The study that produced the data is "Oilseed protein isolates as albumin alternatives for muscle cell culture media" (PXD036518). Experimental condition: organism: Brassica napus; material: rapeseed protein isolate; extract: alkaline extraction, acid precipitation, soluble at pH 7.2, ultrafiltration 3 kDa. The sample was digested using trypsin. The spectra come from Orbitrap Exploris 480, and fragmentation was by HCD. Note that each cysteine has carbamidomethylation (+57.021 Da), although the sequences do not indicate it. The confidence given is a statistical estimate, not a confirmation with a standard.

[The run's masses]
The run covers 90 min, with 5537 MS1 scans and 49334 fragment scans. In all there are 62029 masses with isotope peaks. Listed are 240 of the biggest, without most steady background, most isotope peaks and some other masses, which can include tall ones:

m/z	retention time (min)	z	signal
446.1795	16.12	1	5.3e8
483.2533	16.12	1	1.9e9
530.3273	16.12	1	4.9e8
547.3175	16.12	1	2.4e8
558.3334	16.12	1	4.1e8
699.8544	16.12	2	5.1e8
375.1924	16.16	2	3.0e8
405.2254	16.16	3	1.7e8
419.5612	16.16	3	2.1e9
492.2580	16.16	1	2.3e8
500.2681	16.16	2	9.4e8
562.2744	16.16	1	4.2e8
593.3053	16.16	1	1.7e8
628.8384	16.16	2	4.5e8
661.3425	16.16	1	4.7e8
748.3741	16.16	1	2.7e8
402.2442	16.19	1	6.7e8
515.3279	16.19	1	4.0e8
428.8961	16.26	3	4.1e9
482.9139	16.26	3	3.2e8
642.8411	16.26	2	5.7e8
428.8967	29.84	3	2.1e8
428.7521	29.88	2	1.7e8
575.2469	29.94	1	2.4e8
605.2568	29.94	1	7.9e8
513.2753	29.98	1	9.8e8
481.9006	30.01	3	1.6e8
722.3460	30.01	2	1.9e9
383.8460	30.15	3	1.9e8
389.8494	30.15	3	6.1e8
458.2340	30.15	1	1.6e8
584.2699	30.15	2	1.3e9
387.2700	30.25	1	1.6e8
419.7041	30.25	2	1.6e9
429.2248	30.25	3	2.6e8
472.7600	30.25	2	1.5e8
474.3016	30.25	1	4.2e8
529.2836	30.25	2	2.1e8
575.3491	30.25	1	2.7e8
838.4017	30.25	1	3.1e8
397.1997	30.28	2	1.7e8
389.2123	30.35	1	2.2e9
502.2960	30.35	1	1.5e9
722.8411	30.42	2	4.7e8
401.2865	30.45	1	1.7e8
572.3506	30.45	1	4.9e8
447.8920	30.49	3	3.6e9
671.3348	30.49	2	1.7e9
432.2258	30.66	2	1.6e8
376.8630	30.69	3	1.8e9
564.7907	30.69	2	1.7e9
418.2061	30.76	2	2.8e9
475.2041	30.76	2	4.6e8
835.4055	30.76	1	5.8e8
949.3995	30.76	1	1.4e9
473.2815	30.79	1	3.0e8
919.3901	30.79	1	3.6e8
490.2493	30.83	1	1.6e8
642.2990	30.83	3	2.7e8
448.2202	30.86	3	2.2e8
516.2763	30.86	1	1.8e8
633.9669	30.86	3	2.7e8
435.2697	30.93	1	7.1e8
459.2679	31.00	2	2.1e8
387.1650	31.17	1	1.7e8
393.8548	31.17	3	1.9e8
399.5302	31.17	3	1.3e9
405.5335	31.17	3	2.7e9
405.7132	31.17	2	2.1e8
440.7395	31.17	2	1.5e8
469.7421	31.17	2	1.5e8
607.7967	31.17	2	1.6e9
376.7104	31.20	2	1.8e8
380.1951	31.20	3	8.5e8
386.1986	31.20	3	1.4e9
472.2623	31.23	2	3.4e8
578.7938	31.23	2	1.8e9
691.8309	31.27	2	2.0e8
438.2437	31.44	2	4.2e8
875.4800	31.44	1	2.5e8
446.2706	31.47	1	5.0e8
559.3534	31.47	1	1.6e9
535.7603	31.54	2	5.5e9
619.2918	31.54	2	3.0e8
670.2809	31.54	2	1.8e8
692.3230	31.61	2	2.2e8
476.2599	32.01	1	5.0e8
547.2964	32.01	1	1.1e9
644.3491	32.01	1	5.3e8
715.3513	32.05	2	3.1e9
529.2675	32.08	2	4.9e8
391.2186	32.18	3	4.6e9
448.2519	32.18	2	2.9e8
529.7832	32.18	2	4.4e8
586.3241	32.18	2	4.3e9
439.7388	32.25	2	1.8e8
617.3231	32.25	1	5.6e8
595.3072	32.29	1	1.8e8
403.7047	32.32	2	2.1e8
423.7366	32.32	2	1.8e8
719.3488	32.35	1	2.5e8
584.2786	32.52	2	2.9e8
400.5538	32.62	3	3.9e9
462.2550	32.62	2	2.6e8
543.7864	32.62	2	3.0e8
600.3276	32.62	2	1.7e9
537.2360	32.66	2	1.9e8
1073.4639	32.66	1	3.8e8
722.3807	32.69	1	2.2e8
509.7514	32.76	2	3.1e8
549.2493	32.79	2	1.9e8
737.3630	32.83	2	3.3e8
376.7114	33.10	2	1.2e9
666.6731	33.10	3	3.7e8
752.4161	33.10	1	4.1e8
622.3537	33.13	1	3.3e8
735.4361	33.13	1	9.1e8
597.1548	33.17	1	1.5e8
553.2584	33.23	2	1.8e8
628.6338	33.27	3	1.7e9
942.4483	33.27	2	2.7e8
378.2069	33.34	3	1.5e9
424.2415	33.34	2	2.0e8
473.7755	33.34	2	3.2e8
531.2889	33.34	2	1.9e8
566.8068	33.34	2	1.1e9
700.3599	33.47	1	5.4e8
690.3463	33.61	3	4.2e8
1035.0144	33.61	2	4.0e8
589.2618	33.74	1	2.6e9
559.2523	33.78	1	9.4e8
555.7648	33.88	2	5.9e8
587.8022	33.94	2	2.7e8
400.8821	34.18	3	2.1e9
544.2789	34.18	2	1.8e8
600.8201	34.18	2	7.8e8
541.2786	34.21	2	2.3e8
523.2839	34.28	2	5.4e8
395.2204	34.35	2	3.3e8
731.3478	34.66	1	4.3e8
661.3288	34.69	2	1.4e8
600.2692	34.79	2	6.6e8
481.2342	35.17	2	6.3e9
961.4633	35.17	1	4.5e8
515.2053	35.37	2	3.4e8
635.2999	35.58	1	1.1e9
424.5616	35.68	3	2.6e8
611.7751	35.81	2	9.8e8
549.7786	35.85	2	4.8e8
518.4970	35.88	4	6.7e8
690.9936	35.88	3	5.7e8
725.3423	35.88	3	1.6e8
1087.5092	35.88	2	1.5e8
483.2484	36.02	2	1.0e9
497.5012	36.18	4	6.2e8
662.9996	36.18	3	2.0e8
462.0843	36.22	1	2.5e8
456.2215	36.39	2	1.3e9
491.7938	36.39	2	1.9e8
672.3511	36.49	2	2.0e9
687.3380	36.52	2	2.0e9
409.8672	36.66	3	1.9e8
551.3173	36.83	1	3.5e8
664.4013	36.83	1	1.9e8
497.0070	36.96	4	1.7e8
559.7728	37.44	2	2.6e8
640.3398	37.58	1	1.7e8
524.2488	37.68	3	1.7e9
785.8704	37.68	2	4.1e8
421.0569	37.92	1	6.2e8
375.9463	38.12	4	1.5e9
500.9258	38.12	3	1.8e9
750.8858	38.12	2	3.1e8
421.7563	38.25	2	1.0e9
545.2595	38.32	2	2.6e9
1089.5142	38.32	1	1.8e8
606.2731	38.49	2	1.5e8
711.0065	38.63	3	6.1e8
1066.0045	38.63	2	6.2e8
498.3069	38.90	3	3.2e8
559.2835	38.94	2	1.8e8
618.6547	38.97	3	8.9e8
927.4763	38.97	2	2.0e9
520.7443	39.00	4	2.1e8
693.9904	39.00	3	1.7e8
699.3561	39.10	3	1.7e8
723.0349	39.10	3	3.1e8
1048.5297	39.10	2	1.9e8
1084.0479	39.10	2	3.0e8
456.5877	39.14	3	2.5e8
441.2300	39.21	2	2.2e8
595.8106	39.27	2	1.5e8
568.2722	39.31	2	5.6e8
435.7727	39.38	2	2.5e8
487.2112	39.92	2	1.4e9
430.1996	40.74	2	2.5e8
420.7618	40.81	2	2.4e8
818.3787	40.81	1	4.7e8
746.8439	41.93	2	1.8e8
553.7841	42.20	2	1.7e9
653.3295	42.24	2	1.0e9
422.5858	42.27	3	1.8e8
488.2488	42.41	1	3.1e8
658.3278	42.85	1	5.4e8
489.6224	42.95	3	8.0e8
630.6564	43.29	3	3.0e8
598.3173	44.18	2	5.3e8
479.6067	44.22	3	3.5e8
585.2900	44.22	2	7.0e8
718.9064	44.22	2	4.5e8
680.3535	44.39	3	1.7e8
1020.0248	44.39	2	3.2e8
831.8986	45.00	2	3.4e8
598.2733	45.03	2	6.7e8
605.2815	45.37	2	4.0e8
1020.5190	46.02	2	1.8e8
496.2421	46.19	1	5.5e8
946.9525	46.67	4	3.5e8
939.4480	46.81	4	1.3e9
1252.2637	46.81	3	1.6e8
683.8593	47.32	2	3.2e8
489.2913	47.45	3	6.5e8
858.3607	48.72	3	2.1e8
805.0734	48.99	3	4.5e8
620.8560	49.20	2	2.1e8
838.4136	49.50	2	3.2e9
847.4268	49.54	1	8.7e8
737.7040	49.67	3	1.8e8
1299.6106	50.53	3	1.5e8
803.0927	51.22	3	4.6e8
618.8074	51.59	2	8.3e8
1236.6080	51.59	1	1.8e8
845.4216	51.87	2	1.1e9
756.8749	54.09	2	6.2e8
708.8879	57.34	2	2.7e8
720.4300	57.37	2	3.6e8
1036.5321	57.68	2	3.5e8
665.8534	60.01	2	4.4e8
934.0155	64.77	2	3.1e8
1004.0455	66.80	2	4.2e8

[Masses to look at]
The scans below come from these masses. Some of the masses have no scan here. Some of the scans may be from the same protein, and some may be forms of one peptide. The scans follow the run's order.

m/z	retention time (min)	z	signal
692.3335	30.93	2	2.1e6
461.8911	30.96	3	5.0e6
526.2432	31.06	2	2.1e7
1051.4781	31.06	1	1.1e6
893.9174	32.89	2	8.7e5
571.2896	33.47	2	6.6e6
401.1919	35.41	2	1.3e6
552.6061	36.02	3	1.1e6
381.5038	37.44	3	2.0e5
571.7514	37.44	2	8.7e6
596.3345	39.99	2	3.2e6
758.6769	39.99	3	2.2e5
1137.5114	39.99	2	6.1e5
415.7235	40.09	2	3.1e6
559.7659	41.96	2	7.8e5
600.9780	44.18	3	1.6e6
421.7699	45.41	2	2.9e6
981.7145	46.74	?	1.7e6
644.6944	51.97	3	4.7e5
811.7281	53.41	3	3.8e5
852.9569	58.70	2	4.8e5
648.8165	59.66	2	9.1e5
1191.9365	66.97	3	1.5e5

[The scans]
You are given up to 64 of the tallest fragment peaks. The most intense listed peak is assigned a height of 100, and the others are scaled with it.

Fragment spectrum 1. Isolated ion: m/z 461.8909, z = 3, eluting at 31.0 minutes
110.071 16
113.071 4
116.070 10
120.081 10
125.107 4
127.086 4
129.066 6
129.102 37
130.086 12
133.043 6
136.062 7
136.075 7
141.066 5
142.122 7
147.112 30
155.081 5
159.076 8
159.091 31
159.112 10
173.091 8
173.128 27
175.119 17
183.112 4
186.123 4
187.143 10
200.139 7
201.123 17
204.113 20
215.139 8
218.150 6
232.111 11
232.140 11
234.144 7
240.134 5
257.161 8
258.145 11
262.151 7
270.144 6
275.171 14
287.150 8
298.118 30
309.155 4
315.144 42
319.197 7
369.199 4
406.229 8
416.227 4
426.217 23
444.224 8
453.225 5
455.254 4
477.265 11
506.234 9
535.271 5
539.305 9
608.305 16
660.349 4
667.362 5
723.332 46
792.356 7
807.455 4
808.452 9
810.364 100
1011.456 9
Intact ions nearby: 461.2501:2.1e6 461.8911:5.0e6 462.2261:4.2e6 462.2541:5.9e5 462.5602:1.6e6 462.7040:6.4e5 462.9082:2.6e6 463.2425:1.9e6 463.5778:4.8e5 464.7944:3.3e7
Fragment assignments: y1 +R = 175.119, y2 +G = 232.140, y3 +H = 369.199, y4 +G = 426.217, y5 +L = 539.305, y6 +Q = 667.362, y10 = 1011.456, y10++ = 506.234, b2 +LT = 215.139, a2 = 187.143, imm(H) = 110.071
Shortlist:
  LTGTGGDDQLGHGR, secure
Source protein: Low-temperature-induced 65 kDa protein (HID58_078199, A0ABQ7YSU0)

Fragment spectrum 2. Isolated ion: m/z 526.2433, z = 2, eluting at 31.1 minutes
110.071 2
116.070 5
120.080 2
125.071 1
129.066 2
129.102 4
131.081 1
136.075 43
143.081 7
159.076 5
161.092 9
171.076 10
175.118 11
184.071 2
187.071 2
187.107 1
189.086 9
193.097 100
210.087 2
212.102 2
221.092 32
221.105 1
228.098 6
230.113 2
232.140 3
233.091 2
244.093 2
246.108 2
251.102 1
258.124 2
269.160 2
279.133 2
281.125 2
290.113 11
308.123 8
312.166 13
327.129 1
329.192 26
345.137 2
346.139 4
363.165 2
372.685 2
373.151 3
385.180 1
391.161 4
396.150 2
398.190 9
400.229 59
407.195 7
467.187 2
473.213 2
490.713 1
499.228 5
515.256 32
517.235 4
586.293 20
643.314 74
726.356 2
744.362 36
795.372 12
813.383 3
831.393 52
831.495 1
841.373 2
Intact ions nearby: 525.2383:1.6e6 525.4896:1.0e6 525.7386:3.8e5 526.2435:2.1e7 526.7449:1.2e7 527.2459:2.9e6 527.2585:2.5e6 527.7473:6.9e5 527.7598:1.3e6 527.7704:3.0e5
Fragment assignments: y1 +R = 175.118, y2 +G = 232.140, y3 +P = 329.192, y4 +A = 400.229, y5 +D = 515.256, y6 +A = 586.293, y7 +G = 643.314, y8 +T = 744.362, y8++ = 372.685, y9 +S = 831.393, b2 +GY = 221.092, b3 +S = 308.123, y3-NH3 = 312.166, y8-H2O = 726.356, y9-H2O = 813.383, y9-H2O++ = 407.195, b3-H2O = 290.113, b4-H2O = 391.161, a2 = 193.097, parent-H2O++ = 517.235, GA internal = 129.066, TG-CO internal = 131.081, TG internal = 159.076, ST-CO internal = 161.092, ST-H2O internal = 171.076, AD internal = 187.071, ST internal = 189.086, TGA-H2O internal = 212.102, STG-H2O internal = 228.098, TGA internal = 230.113, YS-H2O internal = 233.091, GAD internal = 244.093, STG internal = 246.108, YS internal = 251.102, TGAD internal = 345.137, imm(Y) = 136.075
Shortlist:
  GYSTGADAPGR, secure
Source protein: thioglucosidase (HID58_030875, A0ABQ8CH79)

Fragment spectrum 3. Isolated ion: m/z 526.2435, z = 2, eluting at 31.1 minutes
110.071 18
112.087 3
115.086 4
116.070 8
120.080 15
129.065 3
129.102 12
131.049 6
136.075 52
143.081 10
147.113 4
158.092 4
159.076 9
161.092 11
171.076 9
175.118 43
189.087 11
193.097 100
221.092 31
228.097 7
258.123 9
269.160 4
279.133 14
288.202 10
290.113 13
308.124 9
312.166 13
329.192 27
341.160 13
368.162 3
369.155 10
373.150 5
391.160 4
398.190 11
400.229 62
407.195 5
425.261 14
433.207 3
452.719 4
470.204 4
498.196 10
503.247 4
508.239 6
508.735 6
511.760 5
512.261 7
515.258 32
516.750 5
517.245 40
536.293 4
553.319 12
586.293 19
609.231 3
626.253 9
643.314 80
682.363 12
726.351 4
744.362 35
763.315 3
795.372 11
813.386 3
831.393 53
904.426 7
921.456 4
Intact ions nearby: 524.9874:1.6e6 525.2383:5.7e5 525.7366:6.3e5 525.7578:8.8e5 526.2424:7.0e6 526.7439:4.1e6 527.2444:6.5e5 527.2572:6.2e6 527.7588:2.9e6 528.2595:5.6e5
Same precursor as scan 2 and at about the same time. The peaks in common include that scan's y1, y3, y4, y5, y6, y7, y8 and y9.
Fragment assignments: y1 +R = 175.118, y3 +PG = 329.192, y4 +A = 400.229, y5 +D = 515.258, y6 +A = 586.293, y7 +G = 643.314, y8 +T = 744.362, y9 +S = 831.393, b2 +GY = 221.092, b3 +S = 308.124, y1-NH3 = 158.092, y3-NH3 = 312.166, y8-H2O = 726.351, y9-H2O = 813.386, y9-H2O++ = 407.195, b3-H2O = 290.113, b4-H2O = 391.160, a2 = 193.097, GA internal = 129.065, TG internal = 159.076, ST-CO internal = 161.092, ST-H2O internal = 171.076, ST internal = 189.087, imm(R-NH3) = 112.087, imm(Y) = 136.075
Shortlist:
  GYSTGADAPGR, secure
Source protein: thioglucosidase (HID58_030875, A0ABQ8CH79)

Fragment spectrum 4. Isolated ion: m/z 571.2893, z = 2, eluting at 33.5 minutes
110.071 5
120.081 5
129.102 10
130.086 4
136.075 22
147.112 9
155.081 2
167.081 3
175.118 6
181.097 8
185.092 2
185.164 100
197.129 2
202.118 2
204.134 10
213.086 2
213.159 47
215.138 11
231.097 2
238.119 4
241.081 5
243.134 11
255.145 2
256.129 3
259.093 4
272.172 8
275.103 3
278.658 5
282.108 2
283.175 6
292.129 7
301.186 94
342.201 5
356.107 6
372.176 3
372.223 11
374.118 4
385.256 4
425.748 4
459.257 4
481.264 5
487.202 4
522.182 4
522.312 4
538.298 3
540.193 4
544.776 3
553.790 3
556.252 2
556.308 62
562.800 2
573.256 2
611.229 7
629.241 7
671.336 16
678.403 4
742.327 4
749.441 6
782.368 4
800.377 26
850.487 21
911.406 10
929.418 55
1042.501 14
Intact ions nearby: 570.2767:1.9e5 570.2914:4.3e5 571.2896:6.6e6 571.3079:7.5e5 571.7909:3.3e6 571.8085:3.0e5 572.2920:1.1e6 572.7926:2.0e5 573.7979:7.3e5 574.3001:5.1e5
Fragment assignments: y1 +K = 147.112, y2 +G = 204.134, y3 +P = 301.186, y4 +A = 372.223, y5 +S = 459.257, y6 +P = 556.308, y6++ = 278.658, y7 +D = 671.336, y8 +E = 800.377, y9 +E = 929.418, y10 +L = 1042.501, b2 +VL = 213.159, b3 +E = 342.201, y1-H2O = 129.102, y1-NH3 = 130.086, y3-H2O = 283.175, y6-H2O = 538.298, y8-H2O = 782.368, y9-H2O = 911.406, a2 = 185.164, PG internal = 155.081, PS-H2O internal = 167.081, PS internal = 185.092, DP internal = 213.086, LE-CO internal = 215.138, EE-CO internal = 231.097, PSA-H2O internal = 238.119, EE-H2O internal = 241.081, LE internal = 243.134, PSA internal = 256.129, EE internal = 259.093, EED-H2O internal = 356.107, LEE internal = 372.176, EED internal = 374.118, LEED internal = 487.202
Shortlist:
  VLEEDPSAPGK, secure
Source protein: Low-temperature-induced 65 kDa protein (HID58_078199, A0ABQ7YSU0)

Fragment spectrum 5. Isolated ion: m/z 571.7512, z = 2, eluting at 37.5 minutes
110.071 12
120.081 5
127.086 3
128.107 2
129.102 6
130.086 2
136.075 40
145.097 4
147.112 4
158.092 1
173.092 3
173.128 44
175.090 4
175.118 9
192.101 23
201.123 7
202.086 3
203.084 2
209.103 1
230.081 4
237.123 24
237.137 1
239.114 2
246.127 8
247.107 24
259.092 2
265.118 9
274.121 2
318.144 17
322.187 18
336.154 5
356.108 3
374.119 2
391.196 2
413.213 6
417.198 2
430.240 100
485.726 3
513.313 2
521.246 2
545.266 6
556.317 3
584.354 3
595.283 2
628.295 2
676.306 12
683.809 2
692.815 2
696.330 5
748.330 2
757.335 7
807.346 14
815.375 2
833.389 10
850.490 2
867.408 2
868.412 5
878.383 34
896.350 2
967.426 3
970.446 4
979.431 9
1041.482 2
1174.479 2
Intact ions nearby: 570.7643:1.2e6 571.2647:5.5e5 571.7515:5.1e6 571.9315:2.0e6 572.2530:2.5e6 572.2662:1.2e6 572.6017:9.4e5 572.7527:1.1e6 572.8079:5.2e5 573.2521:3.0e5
Fragment assignments: y1 +R = 175.118, y4 +PGT = 430.240, y5 +D = 545.266, y6 +M = 676.306, y7 +M = 807.346, y8 +A = 878.383, y9 +T = 979.431, b2 +YT = 265.118, b3 +A = 336.154, y1-NH3 = 158.092, y4-NH3 = 413.213, b2-H2O = 247.107, b3-H2O = 318.144, a2 = 237.123, TA-CO internal = 145.097, TA internal = 173.092, AM-CO internal = 175.090, AM internal = 203.084, imm(Y) = 136.075
Shortlist:
  YTAMMDPGTR, secure
Source protein: thioglucosidase (HID58_030875, A0ABQ8CH79)

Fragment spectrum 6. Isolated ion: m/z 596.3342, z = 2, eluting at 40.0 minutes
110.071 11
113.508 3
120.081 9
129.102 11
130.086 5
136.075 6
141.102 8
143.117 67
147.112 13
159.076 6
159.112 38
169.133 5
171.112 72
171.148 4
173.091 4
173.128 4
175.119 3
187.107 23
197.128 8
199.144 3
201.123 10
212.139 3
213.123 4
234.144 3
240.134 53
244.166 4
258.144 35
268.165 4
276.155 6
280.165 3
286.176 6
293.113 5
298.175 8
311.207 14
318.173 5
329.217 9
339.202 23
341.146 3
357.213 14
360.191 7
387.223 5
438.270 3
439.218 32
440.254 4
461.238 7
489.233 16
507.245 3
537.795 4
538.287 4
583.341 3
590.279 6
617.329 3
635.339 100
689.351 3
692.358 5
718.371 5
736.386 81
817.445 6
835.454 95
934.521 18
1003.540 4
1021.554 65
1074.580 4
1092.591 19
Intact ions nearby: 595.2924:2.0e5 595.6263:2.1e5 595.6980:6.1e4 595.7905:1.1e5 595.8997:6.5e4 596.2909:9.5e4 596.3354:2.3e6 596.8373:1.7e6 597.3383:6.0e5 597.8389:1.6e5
Fragment assignments: y1 +K = 147.112, y2 +E = 276.155, y3 +Y = 439.218, y4 +V = 538.287, y5 +P = 635.339, y5++ = 318.173, y6 +T = 736.386, y7 +V = 835.454, y8 +V = 934.521, y9 +S = 1021.554, y10 +A = 1092.591, b2 +VA = 171.112, b3 +S = 258.144, b4 +V = 357.213, y1-H2O = 129.102, y1-NH3 = 130.086, y5-H2O = 617.329, y6-H2O = 718.371, y7-H2O = 817.445, y9-H2O = 1003.540, y10-H2O = 1074.580, y10-H2O++ = 537.795, b3-H2O = 240.134, b4-H2O = 339.202, b5-H2O = 438.270, a2 = 143.117, a4 = 329.217, AS internal = 159.076, SV-CO internal = 159.112, PV-CO internal = 169.133, VV-CO internal = 171.148, VT-CO internal = 173.128, SV internal = 187.107, PV internal = 197.128, VV internal = 199.144, VT internal = 201.123, SVV-H2O internal = 268.165, VTP-H2O internal = 280.165, SVV internal = 286.176, YE internal = 293.113, VTP internal = 298.175, PVY internal = 360.191, SVVT internal = 387.223, TPVY internal = 461.238, PVYE internal = 489.233, imm(Y) = 136.075
Shortlist:
  VASVVTPVYEK, secure
Source protein: Low-temperature-induced 65 kDa protein (HID58_078199, A0ABQ7YSU0)

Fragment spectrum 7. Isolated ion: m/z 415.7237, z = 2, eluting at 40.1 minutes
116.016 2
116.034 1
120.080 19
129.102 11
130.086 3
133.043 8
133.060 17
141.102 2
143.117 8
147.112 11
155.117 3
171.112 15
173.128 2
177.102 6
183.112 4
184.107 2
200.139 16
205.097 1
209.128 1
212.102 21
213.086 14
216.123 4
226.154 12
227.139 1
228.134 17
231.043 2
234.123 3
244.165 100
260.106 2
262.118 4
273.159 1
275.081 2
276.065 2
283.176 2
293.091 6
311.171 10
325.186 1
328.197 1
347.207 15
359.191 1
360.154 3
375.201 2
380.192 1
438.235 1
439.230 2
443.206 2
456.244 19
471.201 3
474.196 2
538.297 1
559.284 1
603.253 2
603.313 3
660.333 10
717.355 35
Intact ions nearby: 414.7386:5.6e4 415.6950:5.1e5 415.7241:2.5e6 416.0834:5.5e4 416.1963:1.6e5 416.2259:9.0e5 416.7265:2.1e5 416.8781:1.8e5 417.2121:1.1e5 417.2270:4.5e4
Fragment assignments: y1 +K = 147.112, y2 +P = 244.165, y3 +D = 359.191, y4 +P = 456.244, y5 +F = 603.313, y6 +G = 660.333, y7 +G = 717.355, b2 +LG = 171.112, b3 +G = 228.134, b4 +F = 375.201, y1-H2O = 129.102, y1-NH3 = 130.086, y2-H2O = 226.154, y2-NH3 = 227.139, y4-H2O = 438.235, a2 = 143.117, a3 = 200.139, a4 = 347.207, GF-CO internal = 177.102, GF internal = 205.097, PD internal = 213.086, GGF internal = 262.118, FPD internal = 360.154, imm(F) = 120.080
Shortlist:
  LGGFPDPK, secure
Source protein: Low-temperature-induced 65 kDa protein (HID58_078199, A0ABQ7YSU0)

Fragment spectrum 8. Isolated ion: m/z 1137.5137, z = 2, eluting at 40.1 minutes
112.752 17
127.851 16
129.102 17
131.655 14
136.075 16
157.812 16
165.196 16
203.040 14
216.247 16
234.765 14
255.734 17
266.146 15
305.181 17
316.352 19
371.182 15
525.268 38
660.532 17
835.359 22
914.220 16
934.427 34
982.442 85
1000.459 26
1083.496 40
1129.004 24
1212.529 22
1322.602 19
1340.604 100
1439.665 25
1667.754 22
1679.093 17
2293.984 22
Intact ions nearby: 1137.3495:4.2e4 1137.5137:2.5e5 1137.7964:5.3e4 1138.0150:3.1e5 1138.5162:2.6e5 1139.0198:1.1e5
Fragment assignments: y3 +GTK = 305.181, y5 +GY = 525.268, y10 = 982.442, y11 +T = 1083.496, y12 +E = 1212.529, y14 +GA = 1340.604, y15 +V = 1439.665, y18 +GGN = 1667.754, b9 = 835.359, b10 +V = 934.427, y1-H2O = 129.102, parent-NH3++ = 1129.004, imm(Y) = 136.075
Shortlist:
  LGYSGEGGNVGAETPSSGEGYGTK, probable
Source protein: Low-temperature-induced 65 kDa protein (HID58_078199, A0ABQ7YSU0)

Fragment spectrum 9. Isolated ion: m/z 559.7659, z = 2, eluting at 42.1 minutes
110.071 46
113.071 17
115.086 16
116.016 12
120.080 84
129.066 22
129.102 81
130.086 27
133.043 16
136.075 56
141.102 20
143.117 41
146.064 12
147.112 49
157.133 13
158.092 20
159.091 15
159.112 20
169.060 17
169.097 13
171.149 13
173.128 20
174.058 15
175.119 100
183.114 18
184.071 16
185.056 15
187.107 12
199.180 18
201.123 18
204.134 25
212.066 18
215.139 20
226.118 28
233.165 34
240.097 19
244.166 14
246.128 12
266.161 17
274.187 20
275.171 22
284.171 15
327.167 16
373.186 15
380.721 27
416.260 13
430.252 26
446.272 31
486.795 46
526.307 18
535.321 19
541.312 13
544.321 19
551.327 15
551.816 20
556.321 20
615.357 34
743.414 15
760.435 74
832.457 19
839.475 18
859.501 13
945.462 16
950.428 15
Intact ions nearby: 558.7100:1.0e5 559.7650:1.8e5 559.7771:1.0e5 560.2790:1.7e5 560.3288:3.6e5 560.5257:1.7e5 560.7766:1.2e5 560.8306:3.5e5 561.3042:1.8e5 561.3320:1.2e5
Fragment assignments: y1 +R = 175.119, y3 +LQ = 416.260, y4 +Q = 544.321, y5 +A = 615.357, y6 +Q = 743.414, y8 +DS = 945.462, b1 +[+42.0106]-M = 174.058, y1-NH3 = 158.092, y4-H2O = 526.307, a1 = 146.064
Shortlist:
  [+42.0106]-MDSQAQLQR, secure
Source protein: Low-temperature-induced 65 kDa protein (HID58_078199, A0ABQ7YSU0)

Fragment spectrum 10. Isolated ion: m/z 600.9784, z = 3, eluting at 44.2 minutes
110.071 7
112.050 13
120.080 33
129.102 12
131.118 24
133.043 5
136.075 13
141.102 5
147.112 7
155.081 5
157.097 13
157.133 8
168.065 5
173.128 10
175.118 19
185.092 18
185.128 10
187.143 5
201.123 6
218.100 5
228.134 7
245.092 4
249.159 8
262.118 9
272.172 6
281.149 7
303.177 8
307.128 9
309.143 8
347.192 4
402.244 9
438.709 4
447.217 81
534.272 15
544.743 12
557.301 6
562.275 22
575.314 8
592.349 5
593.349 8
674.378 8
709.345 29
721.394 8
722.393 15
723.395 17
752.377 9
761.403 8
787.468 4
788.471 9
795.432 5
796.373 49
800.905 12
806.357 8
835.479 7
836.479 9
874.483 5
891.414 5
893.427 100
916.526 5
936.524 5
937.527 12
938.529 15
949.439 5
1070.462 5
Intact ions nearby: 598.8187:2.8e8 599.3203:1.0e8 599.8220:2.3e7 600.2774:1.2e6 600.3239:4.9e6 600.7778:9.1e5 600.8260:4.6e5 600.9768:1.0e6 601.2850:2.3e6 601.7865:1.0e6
Fragment assignments: y1 +K = 147.112, y3 +AE = 347.192, y7 = 761.403, y8 +L = 874.483, y14++ = 752.377, y15++ +P = 800.905, y15+++ = 534.272, b2 +LS = 201.123, y1-H2O = 129.102, a2 = 173.128
Shortlist:
  LSPGEEDKALSEVVAEK, probable
Source protein: Low-temperature-induced 65 kDa protein (HID58_078199, A0ABQ7YSU0)

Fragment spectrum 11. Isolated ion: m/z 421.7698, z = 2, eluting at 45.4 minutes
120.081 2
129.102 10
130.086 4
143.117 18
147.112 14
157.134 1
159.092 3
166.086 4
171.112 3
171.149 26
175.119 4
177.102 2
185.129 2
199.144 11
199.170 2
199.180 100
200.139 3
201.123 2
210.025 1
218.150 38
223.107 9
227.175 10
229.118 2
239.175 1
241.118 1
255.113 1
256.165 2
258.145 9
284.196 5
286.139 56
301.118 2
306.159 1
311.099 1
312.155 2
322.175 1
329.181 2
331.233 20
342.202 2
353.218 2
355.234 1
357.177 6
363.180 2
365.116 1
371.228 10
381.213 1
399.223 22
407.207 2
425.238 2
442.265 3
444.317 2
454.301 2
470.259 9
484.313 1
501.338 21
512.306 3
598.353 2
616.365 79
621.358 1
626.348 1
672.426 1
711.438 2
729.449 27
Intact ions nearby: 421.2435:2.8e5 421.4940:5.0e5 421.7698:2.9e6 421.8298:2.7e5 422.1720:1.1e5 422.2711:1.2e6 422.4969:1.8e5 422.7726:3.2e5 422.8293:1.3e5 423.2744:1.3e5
Fragment assignments: y1 +K = 147.112, y2 +A = 218.150, y3 +I = 331.233, y4 +L = 444.317, y5 +G = 501.338, y6 +D = 616.365, y7 +L = 729.449, b2 +LL = 227.175, b3 +D = 342.202, b4 +G = 399.223, b5 +L = 512.306, y1-H2O = 129.102, y1-NH3 = 130.086, y2-H2O = 200.139, y2-NH3 = 201.123, y5-NH3 = 484.313, y6-H2O = 598.353, y7-H2O = 711.438, b4-H2O = 381.213, a2 = 199.180, a4 = 371.228, GL-CO internal = 143.117, IA-CO internal = 157.134, GL internal = 171.112, IA internal = 185.129, LD internal = 229.118, GLI internal = 284.196, LDG internal = 286.139, GLIA internal = 355.234
Shortlist:
  LLDGLIAK, uncertain
  LIDGLIAK, uncertain
Source protein: thioglucosidase (HID58_030875, A0ABQ8CH79)

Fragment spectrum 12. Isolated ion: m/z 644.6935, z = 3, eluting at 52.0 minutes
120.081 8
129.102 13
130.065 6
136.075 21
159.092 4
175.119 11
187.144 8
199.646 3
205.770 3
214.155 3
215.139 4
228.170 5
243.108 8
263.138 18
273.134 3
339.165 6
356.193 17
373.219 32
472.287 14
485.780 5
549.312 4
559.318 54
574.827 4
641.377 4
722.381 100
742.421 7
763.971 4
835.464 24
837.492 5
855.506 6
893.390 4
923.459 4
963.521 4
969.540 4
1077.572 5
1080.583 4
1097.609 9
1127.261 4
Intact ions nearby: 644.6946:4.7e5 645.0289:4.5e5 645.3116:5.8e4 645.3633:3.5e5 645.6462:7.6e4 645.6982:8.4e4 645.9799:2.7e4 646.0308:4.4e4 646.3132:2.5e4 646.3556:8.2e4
Fragment assignments: y1 +R = 175.119, y3 +PT = 373.219, y4 +V = 472.287, y5 +S = 559.318, y6 +Y = 722.381, y7 +L = 835.464, y8 +Q = 963.521, y9 +N = 1077.572, b2 +VK = 228.170, b5 +NWL = 641.377, b6 +T = 742.421, b7 +I = 855.506, b8 +N = 969.540, b9 +Q = 1097.609, b9++ = 549.312, y3-NH3 = 356.193, b7-H2O = 837.492, b9-NH3 = 1080.583, LT-CO internal = 187.144, LT internal = 215.139, NQ internal = 243.108, imm(Y) = 136.075, imm(W) = 159.092
Shortlist:
  VKNWLTINQLYSVPTR, secure
Source protein: thioglucosidase (HID58_030875, A0ABQ8CH79)

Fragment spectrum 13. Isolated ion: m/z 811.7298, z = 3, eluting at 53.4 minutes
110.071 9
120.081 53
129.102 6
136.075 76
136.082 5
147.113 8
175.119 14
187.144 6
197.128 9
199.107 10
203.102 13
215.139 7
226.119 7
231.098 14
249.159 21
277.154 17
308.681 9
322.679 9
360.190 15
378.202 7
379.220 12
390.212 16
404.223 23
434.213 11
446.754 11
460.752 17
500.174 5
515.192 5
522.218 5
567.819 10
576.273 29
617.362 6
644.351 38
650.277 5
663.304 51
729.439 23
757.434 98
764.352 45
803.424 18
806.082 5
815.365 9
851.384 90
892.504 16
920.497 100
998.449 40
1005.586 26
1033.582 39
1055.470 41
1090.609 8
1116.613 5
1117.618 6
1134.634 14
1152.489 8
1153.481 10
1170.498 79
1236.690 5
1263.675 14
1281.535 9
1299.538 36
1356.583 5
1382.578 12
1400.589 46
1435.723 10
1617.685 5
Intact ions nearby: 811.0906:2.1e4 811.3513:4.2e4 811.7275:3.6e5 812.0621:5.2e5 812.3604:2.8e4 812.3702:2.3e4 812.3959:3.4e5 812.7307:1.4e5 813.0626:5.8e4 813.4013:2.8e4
Fragment assignments: y1 +R = 175.119, y3 +QT = 404.223, y5 +GD = 576.273, y6 +S = 663.304, y7 +T = 764.352, y8 +S = 851.384, y9 +F = 998.449, y10 +G = 1055.470, y11 +N[+0.9840] = 1170.498, y12 +E = 1299.538, y12++ = 650.277, y13 +T = 1400.589, b3 +YRN = 434.213, b5 +PL = 644.351, b5++ = 322.679, b6 +I = 757.434, b6++ = 379.220, b7 +Y = 920.497, b7++ = 460.752, b8 +I = 1033.582, b9 +T = 1134.634, b9++ = 567.819, b10 +E = 1263.675, b12 +N[+0.9840]G = 1435.723, y11-H2O = 1152.489, y11-NH3 = 1153.481, y12-H2O = 1281.535, y13-H2O = 1382.578, b9-H2O = 1116.613, a6 = 729.439, a7 = 892.504, a8 = 1005.586, IT-CO internal = 187.144, IT-H2O internal = 197.128, TE-CO internal = 203.102, IT internal = 215.139, TE internal = 231.098, IY-CO internal = 249.159, IY internal = 277.154, YIT-H2O internal = 360.190, YIT internal = 378.202, imm(F) = 120.081, imm(Y) = 136.075, b9-H2O isotope = 1117.618
Shortlist:
  YRNPLIYITEN[+0.9840]GFSTSGDQTR, secure
Source protein: thioglucosidase (HID58_030875, A0ABQ8CH79)

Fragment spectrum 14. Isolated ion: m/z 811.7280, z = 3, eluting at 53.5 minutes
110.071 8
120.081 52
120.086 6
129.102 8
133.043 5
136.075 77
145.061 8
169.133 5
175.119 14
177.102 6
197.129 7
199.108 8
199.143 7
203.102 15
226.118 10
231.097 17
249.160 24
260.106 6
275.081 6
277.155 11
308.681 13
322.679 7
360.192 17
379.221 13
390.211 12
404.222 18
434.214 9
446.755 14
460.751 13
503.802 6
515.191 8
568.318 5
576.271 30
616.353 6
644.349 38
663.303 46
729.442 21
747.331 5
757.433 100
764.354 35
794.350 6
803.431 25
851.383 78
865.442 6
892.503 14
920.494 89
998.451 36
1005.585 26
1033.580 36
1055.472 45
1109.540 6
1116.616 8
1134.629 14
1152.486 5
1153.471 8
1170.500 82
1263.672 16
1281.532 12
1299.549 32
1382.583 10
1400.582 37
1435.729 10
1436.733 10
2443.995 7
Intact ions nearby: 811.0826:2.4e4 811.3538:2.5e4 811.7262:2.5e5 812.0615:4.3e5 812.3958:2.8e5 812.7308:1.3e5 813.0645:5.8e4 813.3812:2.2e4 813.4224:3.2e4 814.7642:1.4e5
The same precursor as scan 13 and at about the same time. The peaks in common include that scan's y6, y7, y8, y9, y10, y11, y12 and y13.
Fragment assignments: y1 +R = 175.119, y3 +QT = 404.222, y5 +GD = 576.271, y6 +S = 663.303, y7 +T = 764.354, y8 +S = 851.383, y9 +F = 998.451, y10 +G = 1055.472, y11 +N[+0.9840] = 1170.500, y12 +E = 1299.549, y13 +T = 1400.582, b3 +YRN = 434.214, b5 +PL = 644.349, b5++ = 322.679, b6 +I = 757.433, b6++ = 379.221, b7 +Y = 920.494, b7++ = 460.751, b8 +I = 1033.580, b9 +T = 1134.629, b10 +E = 1263.672, b12 +N[+0.9840]G = 1435.729, y7-NH3 = 747.331, y11-H2O = 1152.486, y11-NH3 = 1153.471, y12-H2O = 1281.532, y13-H2O = 1382.583, b9-H2O = 1116.616, a5 = 616.353, a6 = 729.442, a7 = 892.503, a8 = 1005.585, SG internal = 145.061, TE-CO internal = 203.102, TE internal = 231.097, IY-CO internal = 249.160, IY internal = 277.155, imm(F) = 120.081, imm(Y) = 136.075, b12 isotope = 1436.733
Shortlist:
  YRNPLIYITEN[+0.9840]GFSTSGDQTR, secure
Source protein: thioglucosidase (HID58_030875, A0ABQ8CH79)

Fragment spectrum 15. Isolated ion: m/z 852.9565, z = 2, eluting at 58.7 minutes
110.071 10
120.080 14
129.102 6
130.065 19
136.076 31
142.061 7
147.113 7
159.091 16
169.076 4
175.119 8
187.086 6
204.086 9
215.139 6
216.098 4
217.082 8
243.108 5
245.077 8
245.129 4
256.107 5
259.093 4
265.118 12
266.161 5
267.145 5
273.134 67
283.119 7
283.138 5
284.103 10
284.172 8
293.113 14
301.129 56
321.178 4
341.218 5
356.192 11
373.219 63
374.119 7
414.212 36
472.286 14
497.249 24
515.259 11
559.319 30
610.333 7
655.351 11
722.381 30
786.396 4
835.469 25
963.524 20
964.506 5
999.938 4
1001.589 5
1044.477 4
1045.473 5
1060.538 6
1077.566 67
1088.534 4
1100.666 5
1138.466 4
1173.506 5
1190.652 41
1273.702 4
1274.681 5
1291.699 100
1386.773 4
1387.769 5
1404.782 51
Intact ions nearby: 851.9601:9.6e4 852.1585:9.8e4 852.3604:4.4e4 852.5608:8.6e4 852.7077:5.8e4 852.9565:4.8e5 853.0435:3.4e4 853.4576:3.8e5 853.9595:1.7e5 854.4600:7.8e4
Relative to scan 12, this peptide measures about 227.16 Da lighter. The peaks in common include that scan's y1, y3, y4, y5, y6, y7, y8 and y9. Shifted by that mass: scan 12's b5 to 414.212 (b3 here), b6 to 515.259 (b4 here).
Fragment assignments: y1 +R = 175.119, y3 +PT = 373.219, y4 +V = 472.286, y5 +S = 559.319, y6 +Y = 722.381, y7 +L = 835.469, y8 +Q = 963.524, y9 +N = 1077.566, y10 +I = 1190.652, y11 +T = 1291.699, y12 +L = 1404.782, b2 +NW = 301.129, b3 +L = 414.212, b4 +T = 515.259, y3-NH3 = 356.192, y9-NH3 = 1060.538, y11-NH3 = 1274.681, y12-H2O = 1386.773, b2-H2O = 283.119, b2-NH3 = 284.103, b4-H2O = 497.249, b5-H2O = 610.333, a2 = 273.134, LT internal = 215.139, NQ internal = 243.108, imm(Y) = 136.076, imm(W) = 159.091, y12-H2O isotope = 1387.769
Shortlist:
  NWLTINQLYSVPTR, secure
Source protein: thioglucosidase (HID58_030875, A0ABQ8CH79)

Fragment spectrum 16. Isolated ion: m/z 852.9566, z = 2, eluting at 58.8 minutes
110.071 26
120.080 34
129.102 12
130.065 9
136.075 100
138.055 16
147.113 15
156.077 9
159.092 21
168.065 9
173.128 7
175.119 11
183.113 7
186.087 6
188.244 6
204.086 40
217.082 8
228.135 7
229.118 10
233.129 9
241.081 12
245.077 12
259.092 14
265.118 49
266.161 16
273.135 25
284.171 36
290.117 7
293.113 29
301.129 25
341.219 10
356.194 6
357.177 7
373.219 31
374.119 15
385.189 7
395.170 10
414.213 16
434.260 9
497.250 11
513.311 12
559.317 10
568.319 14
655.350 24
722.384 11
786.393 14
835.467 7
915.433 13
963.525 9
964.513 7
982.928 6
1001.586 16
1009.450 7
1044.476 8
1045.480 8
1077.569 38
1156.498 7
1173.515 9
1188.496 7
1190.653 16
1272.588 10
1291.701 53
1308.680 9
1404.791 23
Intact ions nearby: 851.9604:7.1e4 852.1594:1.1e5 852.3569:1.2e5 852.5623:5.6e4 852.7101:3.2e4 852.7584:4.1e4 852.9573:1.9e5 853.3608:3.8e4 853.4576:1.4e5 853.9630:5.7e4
The same precursor as scan 15 and at about the same time. Recurring here: scan 15's y5, y6, y7, y8, y9, y10, y11 and y12.
Fragment assignments: y1 +R = 175.119, y3 +PT = 373.219, y5 +SV = 559.317, y6 +Y = 722.384, y7 +L = 835.467, y8 +Q = 963.525, y9 +N = 1077.569, y10 +I = 1190.653, y11 +T = 1291.701, y12 +L = 1404.791, b2 +NW = 301.129, b3 +L = 414.213, y3-NH3 = 356.194, b4-H2O = 497.250, a2 = 273.135, imm(Y) = 136.075, imm(W) = 159.092
Shortlist:
  NWLTINQLYSVPTR, secure
Source protein: thioglucosidase (HID58_030875, A0ABQ8CH79)

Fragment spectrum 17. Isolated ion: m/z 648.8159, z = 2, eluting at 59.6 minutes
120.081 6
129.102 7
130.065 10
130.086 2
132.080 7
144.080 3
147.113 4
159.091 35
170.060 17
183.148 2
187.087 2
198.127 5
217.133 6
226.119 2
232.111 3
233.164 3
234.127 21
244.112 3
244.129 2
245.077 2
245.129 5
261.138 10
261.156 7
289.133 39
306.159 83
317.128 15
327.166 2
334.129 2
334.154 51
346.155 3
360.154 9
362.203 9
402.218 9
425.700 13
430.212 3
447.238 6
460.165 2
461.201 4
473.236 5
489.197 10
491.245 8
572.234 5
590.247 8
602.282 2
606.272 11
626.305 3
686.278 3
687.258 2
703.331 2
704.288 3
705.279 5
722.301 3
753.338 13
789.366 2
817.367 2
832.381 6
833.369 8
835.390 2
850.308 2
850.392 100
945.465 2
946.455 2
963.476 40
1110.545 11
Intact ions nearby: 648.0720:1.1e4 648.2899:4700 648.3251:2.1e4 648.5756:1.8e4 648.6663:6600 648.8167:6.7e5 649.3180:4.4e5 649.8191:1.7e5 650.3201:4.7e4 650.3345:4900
Fragment assignments: y1 +K = 147.113, y2 +N = 261.156, y3 +T = 362.203, y4 +E = 491.245, y5 +D = 606.272, y6 +F = 753.338, y7 +P = 850.392, y7++ = 425.700, y8 +L = 963.476, y9 +F = 1110.545, b2 +WF = 334.154, b3 +L = 447.238, y1-H2O = 129.102, y1-NH3 = 130.086, y2-NH3 = 244.129, y4-H2O = 473.236, y7-H2O = 832.381, y7-NH3 = 833.369, y8-H2O = 945.465, y8-NH3 = 946.455, a2 = 306.159, PF-CO internal = 217.133, DE internal = 245.077, PF internal = 245.129, PFD internal = 360.154, DETN internal = 460.165, PFDE internal = 489.197, PFDET internal = 590.247, PFDETN internal = 704.288, imm(F) = 120.081, imm(W) = 159.091
Shortlist:
  WFLPFDETNK, secure
Source protein: thioglucosidase (HID58_030875, A0ABQ8CH79)

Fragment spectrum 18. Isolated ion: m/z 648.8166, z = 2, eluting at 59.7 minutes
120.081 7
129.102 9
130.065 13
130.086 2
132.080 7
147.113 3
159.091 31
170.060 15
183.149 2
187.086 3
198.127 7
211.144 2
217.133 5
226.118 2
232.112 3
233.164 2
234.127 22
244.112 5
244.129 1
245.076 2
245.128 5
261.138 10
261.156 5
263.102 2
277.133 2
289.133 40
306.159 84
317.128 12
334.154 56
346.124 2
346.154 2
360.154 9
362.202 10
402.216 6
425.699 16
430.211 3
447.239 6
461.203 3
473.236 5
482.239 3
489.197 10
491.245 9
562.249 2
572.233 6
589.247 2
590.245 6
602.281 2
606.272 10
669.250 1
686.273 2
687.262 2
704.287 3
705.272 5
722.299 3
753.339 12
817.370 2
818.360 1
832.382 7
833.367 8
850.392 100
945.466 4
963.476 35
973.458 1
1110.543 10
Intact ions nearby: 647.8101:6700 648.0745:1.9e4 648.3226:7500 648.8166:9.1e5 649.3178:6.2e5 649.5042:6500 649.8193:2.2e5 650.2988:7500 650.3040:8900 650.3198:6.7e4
Same precursor as scan 17 and at about the same time. Recurring here: scan 17's y3, y4, y5, y6, y7, y7++, y8 and y9.
Fragment assignments: y1 +K = 147.113, y2 +N = 261.156, y3 +T = 362.202, y4 +E = 491.245, y5 +D = 606.272, y6 +F = 753.339, y7 +P = 850.392, y7++ = 425.699, y8 +L = 963.476, y8++ = 482.239, y9 +F = 1110.543, b2 +WF = 334.154, b3 +L = 447.239, y1-H2O = 129.102, y1-NH3 = 130.086, y2-NH3 = 244.129, y4-H2O = 473.236, y5-NH3 = 589.247, y7-H2O = 832.382, y7-NH3 = 833.367, y8-H2O = 945.466, a2 = 306.159, LP-CO internal = 183.149, LP internal = 211.144, PF-CO internal = 217.133, DE internal = 245.076, PF internal = 245.128, FD internal = 263.102, DET internal = 346.124, PFD internal = 360.154, PFDE internal = 489.197, PFDET internal = 590.245, PFDETN internal = 704.287, imm(F) = 120.081, imm(W) = 159.091
Shortlist:
  WFLPFDETNK, secure
Source protein: thioglucosidase (HID58_030875, A0ABQ8CH79)

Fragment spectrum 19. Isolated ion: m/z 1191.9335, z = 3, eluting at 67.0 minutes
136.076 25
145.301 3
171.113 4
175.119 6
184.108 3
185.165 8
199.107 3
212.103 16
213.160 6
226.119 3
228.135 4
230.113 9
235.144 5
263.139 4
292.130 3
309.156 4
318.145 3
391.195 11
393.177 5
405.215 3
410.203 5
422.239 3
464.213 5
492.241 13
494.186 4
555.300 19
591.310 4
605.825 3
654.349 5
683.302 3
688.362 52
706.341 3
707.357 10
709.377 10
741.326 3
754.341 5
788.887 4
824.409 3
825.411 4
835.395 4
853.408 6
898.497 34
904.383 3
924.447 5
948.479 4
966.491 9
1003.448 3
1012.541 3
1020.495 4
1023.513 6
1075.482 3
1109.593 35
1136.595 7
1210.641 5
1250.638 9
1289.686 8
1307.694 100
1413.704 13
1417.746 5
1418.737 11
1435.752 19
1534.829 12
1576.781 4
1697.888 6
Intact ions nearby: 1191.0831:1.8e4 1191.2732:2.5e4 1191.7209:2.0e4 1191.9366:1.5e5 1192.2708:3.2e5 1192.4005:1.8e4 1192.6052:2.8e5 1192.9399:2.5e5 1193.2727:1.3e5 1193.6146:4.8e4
Fragment assignments: y1 +R = 175.119, y3 +SE = 391.195, y4 +T = 492.241, y6 +PV = 688.362, y8 +PL = 898.497, y9 +N = 1012.541, y10 +P = 1109.593, y10++ = 555.300, y11 +T = 1210.641, y11++ = 605.825, y12 +P = 1307.694, y12++ = 654.349, y13 +Q = 1435.752, y14 +V = 1534.829, y15 +Y = 1697.888, b2 +LV = 213.160, b6 = 591.310, b7 +D = 706.341, b8 +F = 853.408, b9 +L = 966.491, b10 +G = 1023.513, b11 +L = 1136.595, b12 +N = 1250.638, b13 +Y = 1413.704, y12-H2O = 1289.686, y13-H2O = 1417.746, y13-NH3 = 1418.737, y13-H2O++ = 709.377, b8-H2O = 835.395, b9-H2O = 948.479, a2 = 185.165, a8 = 825.411, VA internal = 171.113, PN-CO internal = 184.108, PT internal = 199.107, PN internal = 212.103, QP internal = 226.119, LN internal = 228.135, TQ internal = 230.113, YV-CO internal = 235.144, YV internal = 263.139, QY internal = 292.130, PNP internal = 309.156, TQY internal = 393.177, PTPN internal = 410.203, PNPL internal = 422.239, YATQ internal = 464.213, imm(Y) = 136.076
Shortlist:
  LVAGSYDFLGLNYYATQYVQPTPNPLPVTSER, secure
Source protein: thioglucosidase (HID58_030875, A0ABQ8CH79)

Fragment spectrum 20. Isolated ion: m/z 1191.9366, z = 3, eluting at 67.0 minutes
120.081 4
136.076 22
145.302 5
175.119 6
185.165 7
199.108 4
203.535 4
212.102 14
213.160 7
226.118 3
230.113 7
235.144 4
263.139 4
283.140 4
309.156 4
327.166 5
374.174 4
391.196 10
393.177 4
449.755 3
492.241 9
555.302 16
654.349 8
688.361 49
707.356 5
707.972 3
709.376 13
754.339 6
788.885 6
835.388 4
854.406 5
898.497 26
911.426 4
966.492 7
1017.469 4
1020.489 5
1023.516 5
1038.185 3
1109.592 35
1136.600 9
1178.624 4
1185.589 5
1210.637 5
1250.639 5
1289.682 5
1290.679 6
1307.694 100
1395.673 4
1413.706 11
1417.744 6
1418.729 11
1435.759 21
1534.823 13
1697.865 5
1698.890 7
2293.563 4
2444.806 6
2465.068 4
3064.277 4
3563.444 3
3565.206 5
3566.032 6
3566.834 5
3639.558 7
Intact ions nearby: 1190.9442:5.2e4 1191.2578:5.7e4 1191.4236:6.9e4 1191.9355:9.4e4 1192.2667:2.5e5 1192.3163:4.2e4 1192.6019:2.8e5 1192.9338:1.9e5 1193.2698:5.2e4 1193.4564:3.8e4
The same precursor as scan 19 and at about the same time. Recurring here: that scan's y10, y10++, y11, y12, y12++, y13, y14 and y15.
Fragment assignments: y1 +R = 175.119, y3 +SE = 391.196, y4 +T = 492.241, y6 +PV = 688.361, y8 +PL = 898.497, y8++ = 449.755, y10 +PN = 1109.592, y10++ = 555.302, y11 +T = 1210.637, y12 +P = 1307.694, y12++ = 654.349, y13 +Q = 1435.759, y14 +V = 1534.823, y15 +Y = 1697.865, b2 +LV = 213.160, b9 = 966.492, b10 +G = 1023.516, b11 +L = 1136.600, b12 +N = 1250.639, b13 +Y = 1413.706, y12-H2O = 1289.682, y12-NH3 = 1290.679, y13-H2O = 1417.744, y13-NH3 = 1418.729, y13-H2O++ = 709.376, b8-H2O = 835.388, a2 = 185.165, PT internal = 199.108, PN internal = 212.102, QP internal = 226.118, TQ internal = 230.113, YV-CO internal = 235.144, YV internal = 263.139, PNP internal = 309.156, QPT internal = 327.166, TQY internal = 393.177, imm(F) = 120.081, imm(Y) = 136.076
Shortlist:
  LVAGSYDFLGLNYYATQYVQPTPNPLPVTSER, secure
Source protein: thioglucosidase (HID58_030875, A0ABQ8CH79)

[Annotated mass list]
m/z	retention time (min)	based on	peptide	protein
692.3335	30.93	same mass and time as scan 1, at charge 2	LTGTGGDDQLGHGR	Low-temperature-induced 65 kDa protein (A0ABQ7YSU0)
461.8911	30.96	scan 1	LTGTGGDDQLGHGR	Low-temperature-induced 65 kDa protein (A0ABQ7YSU0)
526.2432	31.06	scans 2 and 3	GYSTGADAPGR	thioglucosidase (A0ABQ8CH79)
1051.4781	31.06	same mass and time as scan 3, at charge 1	GYSTGADAPGR	thioglucosidase (A0ABQ8CH79)
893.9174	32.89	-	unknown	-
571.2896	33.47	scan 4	VLEEDPSAPGK	Low-temperature-induced 65 kDa protein (A0ABQ7YSU0)
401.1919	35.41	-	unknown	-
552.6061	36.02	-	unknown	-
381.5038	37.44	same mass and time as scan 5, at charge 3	YTAMMDPGTR	thioglucosidase (A0ABQ8CH79)
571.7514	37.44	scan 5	YTAMMDPGTR	thioglucosidase (A0ABQ8CH79)
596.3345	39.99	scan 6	VASVVTPVYEK	Low-temperature-induced 65 kDa protein (A0ABQ7YSU0)
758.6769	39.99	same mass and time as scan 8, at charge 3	LGYSGEGGNVGAETPSSGEGYGTK	Low-temperature-induced 65 kDa protein (A0ABQ7YSU0)
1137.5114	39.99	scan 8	LGYSGEGGNVGAETPSSGEGYGTK	Low-temperature-induced 65 kDa protein (A0ABQ7YSU0)
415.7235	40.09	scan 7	LGGFPDPK	Low-temperature-induced 65 kDa protein (A0ABQ7YSU0)
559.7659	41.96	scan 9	[+42.0106]-MDSQAQLQR	Low-temperature-induced 65 kDa protein (A0ABQ7YSU0)
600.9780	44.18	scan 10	LSPGEEDKALSEVVAEK	Low-temperature-induced 65 kDa protein (A0ABQ7YSU0)
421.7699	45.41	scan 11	LLDGLIAK (I or L uncertain)	thioglucosidase (A0ABQ8CH79)
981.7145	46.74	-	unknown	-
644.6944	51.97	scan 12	VKNWLTINQLYSVPTR	thioglucosidase (A0ABQ8CH79)
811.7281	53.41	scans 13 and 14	YRNPLIYITEN[+0.9840]GFSTSGDQTR	thioglucosidase (A0ABQ8CH79)
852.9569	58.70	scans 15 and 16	NWLTINQLYSVPTR	thioglucosidase (A0ABQ8CH79)
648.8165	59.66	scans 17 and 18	WFLPFDETNK	thioglucosidase (A0ABQ8CH79)
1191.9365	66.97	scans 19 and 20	LVAGSYDFLGLNYYATQYVQPTPNPLPVTSER	thioglucosidase (A0ABQ8CH79)

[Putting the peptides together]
- Scans 1, 4, 6, 7, 8, 9 and 10: 7 peptides of Low-temperature-induced 65 kDa protein (HID58_078199, A0ABQ7YSU0). These scans cover residues 1-9, 208-218, 250-263, 350-384, 423-439 and 465-472 of its 562 residues.
- Scans 2, 3, 5, 11, 12, 13, 14, 15, 16, 17, 18, 19 and 20: 8 peptides of thioglucosidase (HID58_030875, A0ABQ8CH79). These scans cover residues 177-184, 232-258, 319-328, 376-417 and 458-478 of its 586 residues.